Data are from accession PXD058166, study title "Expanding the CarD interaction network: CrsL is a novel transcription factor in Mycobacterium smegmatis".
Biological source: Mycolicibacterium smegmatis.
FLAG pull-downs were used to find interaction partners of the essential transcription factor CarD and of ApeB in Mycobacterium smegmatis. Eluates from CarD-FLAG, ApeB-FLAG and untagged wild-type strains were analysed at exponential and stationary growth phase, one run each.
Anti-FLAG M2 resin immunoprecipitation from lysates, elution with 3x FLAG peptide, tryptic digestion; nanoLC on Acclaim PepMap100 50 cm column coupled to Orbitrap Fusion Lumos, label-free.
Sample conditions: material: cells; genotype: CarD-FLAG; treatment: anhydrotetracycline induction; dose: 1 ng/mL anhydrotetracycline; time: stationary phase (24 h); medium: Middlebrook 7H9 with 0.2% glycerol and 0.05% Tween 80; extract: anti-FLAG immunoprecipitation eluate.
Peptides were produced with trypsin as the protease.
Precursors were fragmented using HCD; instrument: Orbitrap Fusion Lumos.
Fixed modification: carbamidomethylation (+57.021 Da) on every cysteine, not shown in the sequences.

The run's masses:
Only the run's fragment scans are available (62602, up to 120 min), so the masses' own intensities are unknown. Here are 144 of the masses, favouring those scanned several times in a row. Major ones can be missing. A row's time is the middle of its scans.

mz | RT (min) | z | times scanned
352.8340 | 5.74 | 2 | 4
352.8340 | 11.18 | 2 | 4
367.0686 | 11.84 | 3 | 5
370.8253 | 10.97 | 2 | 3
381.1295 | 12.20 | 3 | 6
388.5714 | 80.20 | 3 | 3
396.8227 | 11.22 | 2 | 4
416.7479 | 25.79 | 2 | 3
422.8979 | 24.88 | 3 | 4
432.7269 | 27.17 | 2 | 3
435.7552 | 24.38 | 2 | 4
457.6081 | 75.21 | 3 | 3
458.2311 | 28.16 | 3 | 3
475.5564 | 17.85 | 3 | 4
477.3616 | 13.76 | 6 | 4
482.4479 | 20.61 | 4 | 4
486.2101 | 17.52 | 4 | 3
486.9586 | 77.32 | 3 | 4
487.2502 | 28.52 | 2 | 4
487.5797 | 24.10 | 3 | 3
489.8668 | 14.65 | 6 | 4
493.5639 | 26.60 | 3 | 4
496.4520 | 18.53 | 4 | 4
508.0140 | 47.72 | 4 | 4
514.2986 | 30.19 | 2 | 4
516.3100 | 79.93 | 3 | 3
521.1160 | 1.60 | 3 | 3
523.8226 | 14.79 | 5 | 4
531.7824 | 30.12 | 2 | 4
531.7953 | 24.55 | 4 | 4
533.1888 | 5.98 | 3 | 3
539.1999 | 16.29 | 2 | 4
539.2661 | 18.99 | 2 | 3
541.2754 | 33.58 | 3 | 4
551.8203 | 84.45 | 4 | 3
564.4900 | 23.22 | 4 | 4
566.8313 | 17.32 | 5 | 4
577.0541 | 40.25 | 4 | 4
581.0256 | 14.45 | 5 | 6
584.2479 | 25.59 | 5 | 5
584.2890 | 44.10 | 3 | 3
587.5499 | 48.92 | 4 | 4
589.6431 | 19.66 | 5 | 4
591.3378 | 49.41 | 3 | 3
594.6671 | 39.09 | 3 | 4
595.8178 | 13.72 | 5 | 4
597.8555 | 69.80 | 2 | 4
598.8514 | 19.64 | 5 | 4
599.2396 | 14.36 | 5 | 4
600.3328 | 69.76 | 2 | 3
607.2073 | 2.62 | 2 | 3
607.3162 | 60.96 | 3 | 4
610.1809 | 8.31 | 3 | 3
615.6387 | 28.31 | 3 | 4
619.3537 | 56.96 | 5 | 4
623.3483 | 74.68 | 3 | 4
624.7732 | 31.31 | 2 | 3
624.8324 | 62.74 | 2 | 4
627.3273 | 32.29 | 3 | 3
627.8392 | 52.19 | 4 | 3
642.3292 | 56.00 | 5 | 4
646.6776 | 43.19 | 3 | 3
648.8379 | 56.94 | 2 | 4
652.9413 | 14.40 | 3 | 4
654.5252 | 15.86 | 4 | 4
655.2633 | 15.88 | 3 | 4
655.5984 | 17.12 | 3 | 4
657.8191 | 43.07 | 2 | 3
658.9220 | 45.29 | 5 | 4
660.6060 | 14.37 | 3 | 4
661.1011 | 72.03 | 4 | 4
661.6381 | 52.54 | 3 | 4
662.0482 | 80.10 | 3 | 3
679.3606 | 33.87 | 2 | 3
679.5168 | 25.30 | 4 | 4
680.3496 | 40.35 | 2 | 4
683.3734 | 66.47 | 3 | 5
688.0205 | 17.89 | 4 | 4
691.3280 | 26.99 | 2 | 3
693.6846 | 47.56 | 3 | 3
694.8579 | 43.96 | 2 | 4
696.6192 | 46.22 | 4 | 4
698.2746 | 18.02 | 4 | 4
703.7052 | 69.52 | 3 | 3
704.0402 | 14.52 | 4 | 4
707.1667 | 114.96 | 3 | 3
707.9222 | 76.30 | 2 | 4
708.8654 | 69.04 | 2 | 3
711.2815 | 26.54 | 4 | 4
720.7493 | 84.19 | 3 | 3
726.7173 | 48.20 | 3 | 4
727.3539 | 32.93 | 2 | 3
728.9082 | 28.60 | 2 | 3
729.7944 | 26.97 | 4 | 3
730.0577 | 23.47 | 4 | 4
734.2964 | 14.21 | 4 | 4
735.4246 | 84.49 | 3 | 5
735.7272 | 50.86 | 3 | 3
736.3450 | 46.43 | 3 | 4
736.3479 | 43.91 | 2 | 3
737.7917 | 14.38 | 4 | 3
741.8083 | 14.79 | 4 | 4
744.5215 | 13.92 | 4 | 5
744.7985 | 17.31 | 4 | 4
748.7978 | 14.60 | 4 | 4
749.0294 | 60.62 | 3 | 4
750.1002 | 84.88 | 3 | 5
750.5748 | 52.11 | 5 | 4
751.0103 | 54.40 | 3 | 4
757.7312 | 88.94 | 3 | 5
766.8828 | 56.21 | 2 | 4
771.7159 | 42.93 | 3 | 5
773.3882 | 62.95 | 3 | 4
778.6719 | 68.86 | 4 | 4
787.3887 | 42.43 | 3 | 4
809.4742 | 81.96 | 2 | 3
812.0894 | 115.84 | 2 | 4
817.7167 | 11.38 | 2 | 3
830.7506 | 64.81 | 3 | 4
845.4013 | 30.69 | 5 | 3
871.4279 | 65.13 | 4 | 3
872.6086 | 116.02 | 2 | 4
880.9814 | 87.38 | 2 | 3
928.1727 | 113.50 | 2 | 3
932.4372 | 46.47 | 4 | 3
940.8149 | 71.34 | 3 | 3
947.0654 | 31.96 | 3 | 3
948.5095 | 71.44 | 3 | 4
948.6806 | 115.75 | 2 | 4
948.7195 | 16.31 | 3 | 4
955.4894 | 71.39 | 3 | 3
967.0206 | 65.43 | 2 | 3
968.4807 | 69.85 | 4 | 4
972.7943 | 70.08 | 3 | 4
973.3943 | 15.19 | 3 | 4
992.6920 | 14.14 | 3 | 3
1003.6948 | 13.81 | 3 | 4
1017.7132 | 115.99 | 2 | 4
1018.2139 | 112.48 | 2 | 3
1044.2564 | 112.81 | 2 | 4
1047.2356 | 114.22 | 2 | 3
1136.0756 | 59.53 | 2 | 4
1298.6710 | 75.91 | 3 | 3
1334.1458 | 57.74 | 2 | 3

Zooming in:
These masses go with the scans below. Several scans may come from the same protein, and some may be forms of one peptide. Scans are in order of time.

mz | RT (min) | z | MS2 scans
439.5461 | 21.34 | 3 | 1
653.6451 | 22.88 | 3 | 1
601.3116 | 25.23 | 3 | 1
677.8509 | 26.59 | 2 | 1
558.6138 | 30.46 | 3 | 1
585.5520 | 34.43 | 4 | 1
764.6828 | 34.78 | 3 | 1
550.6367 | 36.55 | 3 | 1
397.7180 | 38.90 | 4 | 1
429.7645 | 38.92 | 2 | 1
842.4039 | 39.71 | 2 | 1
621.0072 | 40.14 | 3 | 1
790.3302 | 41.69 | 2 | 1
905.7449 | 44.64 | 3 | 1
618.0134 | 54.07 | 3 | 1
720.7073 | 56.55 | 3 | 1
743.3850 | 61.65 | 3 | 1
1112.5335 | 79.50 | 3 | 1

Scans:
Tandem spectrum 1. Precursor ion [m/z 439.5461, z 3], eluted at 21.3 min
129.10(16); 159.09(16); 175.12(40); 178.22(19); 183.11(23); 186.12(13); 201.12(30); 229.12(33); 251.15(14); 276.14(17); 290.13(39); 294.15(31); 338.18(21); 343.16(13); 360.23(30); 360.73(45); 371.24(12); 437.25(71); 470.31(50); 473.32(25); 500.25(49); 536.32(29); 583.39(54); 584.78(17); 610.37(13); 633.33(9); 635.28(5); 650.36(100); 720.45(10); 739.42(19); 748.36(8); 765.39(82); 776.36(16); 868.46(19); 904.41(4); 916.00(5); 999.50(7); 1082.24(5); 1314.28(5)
Candidate sequences:
1. MWMEEHIGKR - 99%
From: Iron-sulfur-binding reductase (MSMEI_0673, I7FE09)
Fragment ions:
159.09 → imm W
175.12 → y1+
290.13 → a2+
360.23 → y3+
473.32 → y4+
500.25 → y8++
584.78 → y9-NH3++
610.37 → y5+
739.42 → y6+
868.46 → y7+
999.50 → y8+
Probably mixed in: LDNVVYR, charge 2, m/z 439.74; its peaks: b2+ 229.12, y2+ 338.18, b3+ 343.16, y3+ 437.25, y4+ 536.32, y5+ 650.36, y6+ 765.39

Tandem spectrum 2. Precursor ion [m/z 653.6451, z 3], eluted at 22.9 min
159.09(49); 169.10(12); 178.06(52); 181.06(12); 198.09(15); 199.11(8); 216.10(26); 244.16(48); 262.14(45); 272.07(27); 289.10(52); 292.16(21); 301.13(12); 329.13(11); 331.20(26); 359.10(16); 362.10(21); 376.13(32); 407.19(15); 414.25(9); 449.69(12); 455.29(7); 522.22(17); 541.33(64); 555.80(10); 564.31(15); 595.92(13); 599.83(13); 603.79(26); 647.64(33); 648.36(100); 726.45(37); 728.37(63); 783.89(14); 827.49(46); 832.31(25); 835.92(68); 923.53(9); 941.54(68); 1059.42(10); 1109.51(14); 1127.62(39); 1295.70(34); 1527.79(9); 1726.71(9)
Candidate sequences:
1. CQSQCPAWNTGKPLSPK - 99%
From: Iron-sulfur-binding reductase (MSMEI_0673, I7FE09)
Fragment ions:
159.09 → imm W
169.10 → int(PA)
198.09 → int(QS-H2O)
216.10 → int(QS)
244.16 → y2+
272.07 → b2-NH3+
289.10 → b2+
301.13 → int(WN)
329.13 → int(CPA)
331.20 → y3+
359.10 → b3-NH3+
376.13 → b3+
414.25 → y8++
541.33 → y5+
555.80 → y10-NH3++
564.31 → y10++
599.83 → y11++
647.64 → precursor-H2O+++
648.36 → y12++
726.45 → y7+
728.37 → y13++
783.89 → y14-NH3++
827.49 → y8+
832.31 → b7+
835.92 → y15++
923.53 → y9-H2O+
941.54 → y9+
1127.62 → y10+
1295.70 → y12+

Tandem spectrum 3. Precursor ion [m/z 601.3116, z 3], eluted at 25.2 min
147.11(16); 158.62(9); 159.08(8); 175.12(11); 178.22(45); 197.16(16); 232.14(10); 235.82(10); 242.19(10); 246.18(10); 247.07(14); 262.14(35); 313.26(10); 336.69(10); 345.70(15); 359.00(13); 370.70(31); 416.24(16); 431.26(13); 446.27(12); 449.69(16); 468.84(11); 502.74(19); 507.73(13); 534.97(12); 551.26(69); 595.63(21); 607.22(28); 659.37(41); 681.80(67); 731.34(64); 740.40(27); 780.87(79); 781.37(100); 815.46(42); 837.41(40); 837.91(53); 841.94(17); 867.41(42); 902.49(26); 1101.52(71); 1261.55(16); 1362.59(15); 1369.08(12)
Candidate sequences:
1. KIVVTCPHCFNTIGR - 99%
From: Iron-sulfur-binding reductase (MSMEI_0673, I7FE09)
Fragment ions:
175.12 → y1+
232.14 → y2+
242.19 → b2+
313.26 → a3+
446.27 → y4+
502.74 → y8++
551.26 → y9++
595.63 → precursor-NH3+++
681.80 → y11++
731.34 → y12++
780.87 → y13++
781.37 → y13++ M+1
837.41 → y14++
837.91 → y14++ M+1
867.41 → y7+
1101.52 → y9+
1261.55 → y10+
1362.59 → y11+

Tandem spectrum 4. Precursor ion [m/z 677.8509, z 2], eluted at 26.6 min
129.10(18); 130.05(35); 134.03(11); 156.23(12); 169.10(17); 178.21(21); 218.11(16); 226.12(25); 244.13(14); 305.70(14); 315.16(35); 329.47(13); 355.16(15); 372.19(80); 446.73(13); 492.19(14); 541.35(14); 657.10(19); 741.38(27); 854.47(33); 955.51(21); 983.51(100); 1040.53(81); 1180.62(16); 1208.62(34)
Candidate sequences:
1. AAAIREELEGPAQ - 99%
From: Integral membrane protein (MSMEI_5032, I7GDM1)
Fragment ions:
130.05 → y1-NH3+
169.10 → int(PA)
218.11 → y2+
226.12 → int(GPA)
315.16 → y3+
355.16 → y4-NH3+
372.19 → y4+
741.38 → b7+
854.47 → b8+
955.51 → a9+
983.51 → b9+
1040.53 → b10+
1180.62 → a12+
1208.62 → b12+

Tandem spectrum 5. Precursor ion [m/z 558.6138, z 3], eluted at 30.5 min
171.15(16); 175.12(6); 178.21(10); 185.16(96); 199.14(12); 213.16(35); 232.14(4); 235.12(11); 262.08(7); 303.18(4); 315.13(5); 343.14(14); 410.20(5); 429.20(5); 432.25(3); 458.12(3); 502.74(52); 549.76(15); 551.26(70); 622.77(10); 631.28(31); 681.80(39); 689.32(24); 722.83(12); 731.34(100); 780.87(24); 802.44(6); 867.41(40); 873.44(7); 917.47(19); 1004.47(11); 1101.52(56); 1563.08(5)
Relative to scan 3, the neutral mass is about 128.09 Da lighter. The peaks in common include scan 3's y2+, y7+, y8++, y9+, y9++, y11++, y12++ and y13++.
Candidate sequences:
1. IVVTCPHCFNTIGR - 99%
From: Iron-sulfur-binding reductase (MSMEI_0673, I7FE09)
Fragment ions:
171.15 → int(VV-CO)
175.12 → y1+
185.16 → a2+
199.14 → int(VV)
213.16 → b2+
232.14 → y2+
235.12 → int(PH)
262.08 → int(TC)
502.74 → y8++
551.26 → y9++
622.77 → y10-NH3++
631.28 → y10++
681.80 → y11++
731.34 → y12++
780.87 → y13++
867.41 → y7+
1004.47 → y8+
1101.52 → y9+

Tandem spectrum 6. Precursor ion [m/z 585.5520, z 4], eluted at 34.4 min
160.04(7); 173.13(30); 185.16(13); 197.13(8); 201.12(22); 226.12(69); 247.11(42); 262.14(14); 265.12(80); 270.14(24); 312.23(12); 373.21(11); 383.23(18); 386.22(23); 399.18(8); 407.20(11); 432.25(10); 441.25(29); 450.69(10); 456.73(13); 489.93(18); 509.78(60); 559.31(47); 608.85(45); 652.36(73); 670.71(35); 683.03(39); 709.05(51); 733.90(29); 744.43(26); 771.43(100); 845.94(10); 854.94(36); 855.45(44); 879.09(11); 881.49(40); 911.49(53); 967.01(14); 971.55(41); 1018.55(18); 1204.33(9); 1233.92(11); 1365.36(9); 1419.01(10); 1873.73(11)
Candidate sequences:
1. EYPQLGANYSVVHHTQLLNR - 99%
From: Iron-sulfur-binding reductase (MSMEI_0673, I7FE09)
Fragment ions:
226.12 → int(PQ)
265.12 → a2+
373.21 → y9+++
432.25 → y7-H2O++
441.25 → y7++
509.78 → y8++
559.31 → y9++
608.85 → y10++
652.36 → y11++
683.03 → y18+++
733.90 → y12++
744.43 → y6+
845.94 → y15-H2O++
854.94 → y15++
855.45 → y15++ M+1
881.49 → y7+
911.49 → y16++
1018.55 → y8+

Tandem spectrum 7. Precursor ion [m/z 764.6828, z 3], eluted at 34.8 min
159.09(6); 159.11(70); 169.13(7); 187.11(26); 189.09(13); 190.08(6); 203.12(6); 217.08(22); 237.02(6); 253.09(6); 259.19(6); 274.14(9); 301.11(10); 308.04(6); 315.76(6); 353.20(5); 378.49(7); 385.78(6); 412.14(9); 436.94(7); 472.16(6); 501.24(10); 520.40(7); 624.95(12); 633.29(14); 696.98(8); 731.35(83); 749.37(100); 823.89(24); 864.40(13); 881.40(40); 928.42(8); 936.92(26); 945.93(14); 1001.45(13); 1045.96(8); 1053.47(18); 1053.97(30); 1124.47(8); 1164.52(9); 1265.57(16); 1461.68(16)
Candidate sequences:
1. SVSEQN[Deamidated]GQPVTYHDPCFLGR - 98%
From: Iron-sulfur-binding reductase (MSMEI_0673, I7FE09)
Fragment ions:
159.11 → a2+
187.11 → b2+
189.09 → int(SE-CO)
217.08 → int(SE)
253.09 → int(HD)
274.14 → b3+
301.11 → int(QN[Deamidated]G)
501.24 → y8++
633.29 → y10++
731.35 → y12++
749.37 → y6+
823.89 → y14++
864.40 → y7+
881.40 → y15++
936.92 → y16-NH3++
1001.45 → y8+
1053.47 → y18++
1053.97 → y18++ M+1
1164.52 → y9+
1265.57 → y10+
1461.68 → y12+

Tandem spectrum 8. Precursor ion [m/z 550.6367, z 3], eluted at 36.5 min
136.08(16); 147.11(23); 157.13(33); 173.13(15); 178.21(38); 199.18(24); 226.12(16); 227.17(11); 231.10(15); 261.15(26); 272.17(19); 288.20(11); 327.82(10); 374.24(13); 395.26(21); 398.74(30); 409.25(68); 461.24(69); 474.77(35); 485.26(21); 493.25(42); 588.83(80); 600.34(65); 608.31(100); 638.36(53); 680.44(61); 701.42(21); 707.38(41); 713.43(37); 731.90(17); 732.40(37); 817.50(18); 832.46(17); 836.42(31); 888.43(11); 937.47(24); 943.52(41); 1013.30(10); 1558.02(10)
Candidate sequences:
1. RITTQITEVFGQTR - 90%
From: Iron-sulfur-binding reductase (MSMEI_0673, I7FE09)
Fragment ions:
398.74 → b7-H2O++
461.24 → y4+
600.34 → b5+
608.31 → y5+
707.38 → y6+
713.43 → b6+
836.42 → y7+
937.47 → y8+
943.52 → b8+

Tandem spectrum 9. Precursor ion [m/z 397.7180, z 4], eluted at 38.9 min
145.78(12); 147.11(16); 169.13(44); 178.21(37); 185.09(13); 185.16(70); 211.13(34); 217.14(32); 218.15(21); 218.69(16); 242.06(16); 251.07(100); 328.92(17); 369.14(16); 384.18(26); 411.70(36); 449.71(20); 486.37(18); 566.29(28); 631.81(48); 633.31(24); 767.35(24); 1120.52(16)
Candidate sequences:
1. LVIMNLRDHMFAK - 90%
From: Iron-sulfur-binding reductase (MSMEI_0673, I7FE09)
Fragment ions:
147.11 → y1+
185.16 → a2+
218.15 → y2+
566.29 → y9++
631.81 → y10++
633.31 → y5+

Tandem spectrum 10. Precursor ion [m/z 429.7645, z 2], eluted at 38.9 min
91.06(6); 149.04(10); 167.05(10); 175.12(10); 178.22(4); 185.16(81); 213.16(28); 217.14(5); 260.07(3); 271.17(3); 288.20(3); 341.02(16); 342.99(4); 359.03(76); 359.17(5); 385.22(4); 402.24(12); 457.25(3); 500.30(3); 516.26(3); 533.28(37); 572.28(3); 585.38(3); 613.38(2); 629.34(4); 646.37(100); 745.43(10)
Candidate sequences:
1. LVIMNLR - 99%
From: Iron-sulfur-binding reductase (MSMEI_0673, I7FE09)
Fragment ions:
175.12 → y1+
185.16 → a2+
213.16 → b2+
271.17 → y2-NH3+
288.20 → y2+
359.17 → int(IMN)
385.22 → y3-NH3+
402.24 → y3+
516.26 → y4-NH3+
533.28 → y4+
629.34 → y5-NH3+
646.37 → y5+
745.43 → y6+

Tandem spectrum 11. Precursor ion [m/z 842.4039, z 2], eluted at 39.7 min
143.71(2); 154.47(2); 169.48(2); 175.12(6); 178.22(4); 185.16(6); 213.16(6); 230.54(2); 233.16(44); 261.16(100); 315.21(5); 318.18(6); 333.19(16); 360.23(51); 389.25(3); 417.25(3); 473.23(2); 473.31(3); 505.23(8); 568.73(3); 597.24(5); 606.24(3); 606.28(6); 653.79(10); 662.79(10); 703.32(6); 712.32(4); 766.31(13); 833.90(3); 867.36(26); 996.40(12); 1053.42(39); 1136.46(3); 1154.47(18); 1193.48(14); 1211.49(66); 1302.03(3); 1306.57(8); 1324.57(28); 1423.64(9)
Candidate sequences:
1. FLVLGTGETCTGDSAR - 99%
From: Iron-sulfur-binding reductase (MSMEI_0673, I7FE09)
Fragment ions:
175.12 → y1+
185.16 → int(LV-CO)
213.16 → int(LV)
233.16 → a2+
261.16 → b2+
333.19 → y3+
360.23 → b3+
473.31 → b4+
505.23 → y5+
568.73 → y11-H2O++
597.24 → y12-H2O++
606.28 → y6+
653.79 → y13-H2O++
662.79 → y13++
703.32 → y14-H2O++
712.32 → y14++
766.31 → y7+
867.36 → y8+
996.40 → y9+
1053.42 → y10+
1136.46 → y11-H2O+
1154.47 → y11+
1193.48 → y12-H2O+
1211.49 → y12+
1306.57 → y13-H2O+
1324.57 → y13+
1423.64 → y14+

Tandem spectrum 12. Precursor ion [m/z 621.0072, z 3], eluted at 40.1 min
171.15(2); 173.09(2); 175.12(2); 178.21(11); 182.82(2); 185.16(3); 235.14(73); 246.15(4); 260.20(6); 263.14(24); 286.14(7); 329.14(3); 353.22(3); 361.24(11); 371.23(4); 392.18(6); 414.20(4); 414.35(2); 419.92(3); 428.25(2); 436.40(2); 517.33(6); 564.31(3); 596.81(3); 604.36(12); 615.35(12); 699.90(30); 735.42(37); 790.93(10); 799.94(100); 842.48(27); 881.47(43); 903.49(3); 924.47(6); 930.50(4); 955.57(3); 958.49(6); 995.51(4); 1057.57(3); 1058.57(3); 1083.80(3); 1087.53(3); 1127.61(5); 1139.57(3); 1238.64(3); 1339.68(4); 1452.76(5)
Candidate sequences:
1. VYEAPRELVEASGVTLK - 99%
From: Iron-sulfur-binding reductase (MSMEI_0673, I7FE09)
Fragment ions:
235.14 → a2+
260.20 → y2+
263.14 → b2+
361.24 → y3+
371.23 → int(GVTL)
392.18 → b3+
517.33 → y5+
604.36 → y6+
699.90 → y13++
735.42 → y14++
790.93 → y15-H2O++
799.94 → y15++
881.47 → y16++
930.50 → a8+
958.49 → b8+
1057.57 → b9+
1058.57 → b9+ M+1

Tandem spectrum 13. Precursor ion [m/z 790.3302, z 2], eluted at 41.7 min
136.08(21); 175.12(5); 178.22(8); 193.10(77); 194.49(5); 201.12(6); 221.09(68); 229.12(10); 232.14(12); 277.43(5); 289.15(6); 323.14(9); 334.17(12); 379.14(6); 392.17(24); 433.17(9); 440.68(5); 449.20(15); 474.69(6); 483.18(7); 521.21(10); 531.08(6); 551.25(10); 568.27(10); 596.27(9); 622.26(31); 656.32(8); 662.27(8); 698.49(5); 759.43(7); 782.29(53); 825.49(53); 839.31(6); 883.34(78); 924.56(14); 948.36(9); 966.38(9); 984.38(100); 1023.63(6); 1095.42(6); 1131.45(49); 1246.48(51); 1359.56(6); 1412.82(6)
Candidate sequences:
1. GYLDFTTCTECGR - 99%
From: Iron-sulfur-binding reductase (MSMEI_0673, I7FE09)
Fragment ions:
136.08 → imm Y
175.12 → y1+
193.10 → a2+
201.12 → int(LD-CO)
221.09 → b2+
229.12 → int(LD)
232.14 → y2+
334.17 → b3+
392.17 → y3+
433.17 → y7-H2O++
449.20 → b4+
521.21 → y4+
568.27 → a5+
596.27 → b5+
622.26 → y5+
782.29 → y6+
883.34 → y7+
966.38 → y8-H2O+
984.38 → y8+
1131.45 → y9+
1246.48 → y10+
1359.56 → y11+

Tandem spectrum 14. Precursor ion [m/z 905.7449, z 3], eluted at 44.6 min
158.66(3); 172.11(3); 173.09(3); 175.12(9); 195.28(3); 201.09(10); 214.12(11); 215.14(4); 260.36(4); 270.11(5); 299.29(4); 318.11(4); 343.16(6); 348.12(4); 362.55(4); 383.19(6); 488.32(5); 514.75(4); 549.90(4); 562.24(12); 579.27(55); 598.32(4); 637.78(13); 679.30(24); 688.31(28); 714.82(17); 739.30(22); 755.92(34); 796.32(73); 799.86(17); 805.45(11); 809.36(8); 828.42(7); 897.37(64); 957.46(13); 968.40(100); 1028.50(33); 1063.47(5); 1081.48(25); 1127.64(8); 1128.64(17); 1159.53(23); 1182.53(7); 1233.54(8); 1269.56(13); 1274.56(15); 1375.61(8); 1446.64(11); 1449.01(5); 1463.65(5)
Candidate sequences:
1. VNVERTEEAMDTASTIATGCPFCR - 99%
From: Iron-sulfur-binding reductase (MSMEI_0673, I7FE09)
Fragment ions:
173.09 → int(TA)
175.12 → y1+
201.09 → int(EA)
214.12 → b2+
215.14 → int(TI)
318.11 → int(AMD)
343.16 → int(NVE)
348.12 → int(MDT)
514.75 → b9++
562.24 → y4-NH3+
579.27 → y4+
598.32 → b5+
637.78 → b11++
679.30 → b12-H2O++
688.31 → b12++
714.82 → b13-H2O++
739.30 → y5+
796.32 → y6+
809.36 → b15-NH3++
828.42 → b7+
897.37 → y7+
957.46 → b8+
968.40 → y8+
1028.50 → b9+
1063.47 → y9-H2O+
1081.48 → y9+
1159.53 → b10+
1182.53 → y10+
1269.56 → y11+
1274.56 → b11+
1375.61 → b12+
1446.64 → b13+

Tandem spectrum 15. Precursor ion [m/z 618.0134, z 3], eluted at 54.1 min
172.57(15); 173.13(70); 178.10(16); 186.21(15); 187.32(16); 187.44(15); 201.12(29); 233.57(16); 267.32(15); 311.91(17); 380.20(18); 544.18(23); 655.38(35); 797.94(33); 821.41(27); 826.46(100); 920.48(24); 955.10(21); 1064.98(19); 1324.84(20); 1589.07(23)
Candidate sequences:
1. SLGPSTLEVAILDAGRPR - 60%
2. something else - 40%
From: Proteasome subunit alpha (prcA, A0QZ46), if the peptide is right
Fragment ions:
173.13 → a2+
201.12 → b2+
655.38 → y12++
797.94 → y15++
826.46 → y16++

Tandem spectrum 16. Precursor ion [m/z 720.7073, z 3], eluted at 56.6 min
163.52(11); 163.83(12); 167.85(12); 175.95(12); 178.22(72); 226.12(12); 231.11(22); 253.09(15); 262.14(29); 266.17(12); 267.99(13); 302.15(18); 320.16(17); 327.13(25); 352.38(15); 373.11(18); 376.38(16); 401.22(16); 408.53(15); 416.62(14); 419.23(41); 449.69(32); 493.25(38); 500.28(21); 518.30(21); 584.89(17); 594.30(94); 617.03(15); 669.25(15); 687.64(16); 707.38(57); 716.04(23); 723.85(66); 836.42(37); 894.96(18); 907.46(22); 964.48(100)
Candidate sequences:
1. FTAVVPVPNDGVGAEITFNGR - 99%
From: MaoC family protein (MSMEG_1341, A0QS41)
Fragment ions:
231.11 → b2-H2O+
302.15 → b3-H2O+
320.16 → b3+
327.13 → int(PND)
401.22 → b4-H2O+
419.23 → b4+
493.25 → y4+
500.28 → b5-H2O+
518.30 → b5+
594.30 → y5+
707.38 → y6+
723.85 → y14++
836.42 → y7+
907.46 → y8+
964.48 → y9+

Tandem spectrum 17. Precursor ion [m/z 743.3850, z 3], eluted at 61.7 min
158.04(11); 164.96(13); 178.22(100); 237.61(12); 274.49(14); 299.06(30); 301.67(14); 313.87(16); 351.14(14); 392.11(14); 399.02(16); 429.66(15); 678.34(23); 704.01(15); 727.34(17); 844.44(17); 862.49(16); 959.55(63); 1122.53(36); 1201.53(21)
Candidate sequences:
1. RYQVMVESEFPGELGVLFK - 60%
2. something else - 40%
From: Iron-sulfur-binding reductase (MSMEI_0673, I7FE09), if the peptide is right
Fragment ions:
678.34 → b5+
862.49 → y8+
959.55 → y9+
1122.53 → b9+

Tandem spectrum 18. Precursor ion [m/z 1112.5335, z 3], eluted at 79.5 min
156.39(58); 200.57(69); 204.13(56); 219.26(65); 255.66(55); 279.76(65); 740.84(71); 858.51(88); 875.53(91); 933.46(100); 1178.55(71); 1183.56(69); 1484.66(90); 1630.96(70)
Candidate sequences:
1. LPNGLGPLLPMESNGEYIDFEDPAEDAVFGK isolated at M+1 - 55%
2. something else - 45%
From: Iron-sulfur-binding reductase (MSMEI_0673, I7FE09), if the peptide is right
Fragment ions:
204.13 → y2+
858.51 → b9-NH3+
875.53 → b9+
933.46 → y9+

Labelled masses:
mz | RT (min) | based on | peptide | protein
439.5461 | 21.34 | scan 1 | MWMEEHIGKR | Iron-sulfur-binding reductase (I7FE09)
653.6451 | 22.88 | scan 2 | CQSQCPAWNTGKPLSPK | Iron-sulfur-binding reductase (I7FE09)
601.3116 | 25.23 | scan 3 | KIVVTCPHCFNTIGR | Iron-sulfur-binding reductase (I7FE09)
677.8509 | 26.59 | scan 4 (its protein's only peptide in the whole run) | AAAIREELEGPAQ | Integral membrane protein (I7GDM1) (rests on one peptide)
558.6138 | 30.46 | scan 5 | IVVTCPHCFNTIGR | Iron-sulfur-binding reductase (I7FE09)
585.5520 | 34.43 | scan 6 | EYPQLGANYSVVHHTQLLNR | Iron-sulfur-binding reductase (I7FE09)
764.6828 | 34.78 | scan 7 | SVSEQN[Deamidated]GQPVTYHDPCFLGR | Iron-sulfur-binding reductase (I7FE09)
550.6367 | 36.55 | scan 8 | RITTQITEVFGQTR | Iron-sulfur-binding reductase (I7FE09)
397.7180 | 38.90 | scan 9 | LVIMNLRDHMFAK | Iron-sulfur-binding reductase (I7FE09)
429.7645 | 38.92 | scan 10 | LVIMNLR | Iron-sulfur-binding reductase (I7FE09)
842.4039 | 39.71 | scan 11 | FLVLGTGETCTGDSAR | Iron-sulfur-binding reductase (I7FE09)
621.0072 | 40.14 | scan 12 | VYEAPRELVEASGVTLK | Iron-sulfur-binding reductase (I7FE09)
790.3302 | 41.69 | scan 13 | GYLDFTTCTECGR | Iron-sulfur-binding reductase (I7FE09)
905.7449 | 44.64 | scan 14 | VNVERTEEAMDTASTIATGCPFCR | Iron-sulfur-binding reductase (I7FE09)
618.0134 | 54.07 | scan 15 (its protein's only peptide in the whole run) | SLGPSTLEVAILDAGRPR (uncertain) | prcA, if the peptide is right (rests on one peptide)
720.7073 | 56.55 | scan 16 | FTAVVPVPNDGVGAEITFNGR | MaoC family protein (A0QS41)
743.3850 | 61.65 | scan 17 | RYQVMVESEFPGELGVLFK (uncertain) | Iron-sulfur-binding reductase (I7FE09), if the peptide is right
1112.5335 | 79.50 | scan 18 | LPNGLGPLLPMESNGEYIDFEDPAEDAVFGK isolated at M+1 (uncertain) | Iron-sulfur-binding reductase (I7FE09), if the peptide is right

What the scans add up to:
- Scans 1, 2, 3, 5, 6, 7, 8, 9, 10, 11, 12, 13 and 14: 13 peptides of Iron-sulfur-binding reductase (MSMEI_0673, I7FE09). These scans cover residues 54-67, 294-336, 529-544, 576-610, 622-641, 645-661 and 680-713 of its 1042 residues. Scans 17 and 18 may belong here too.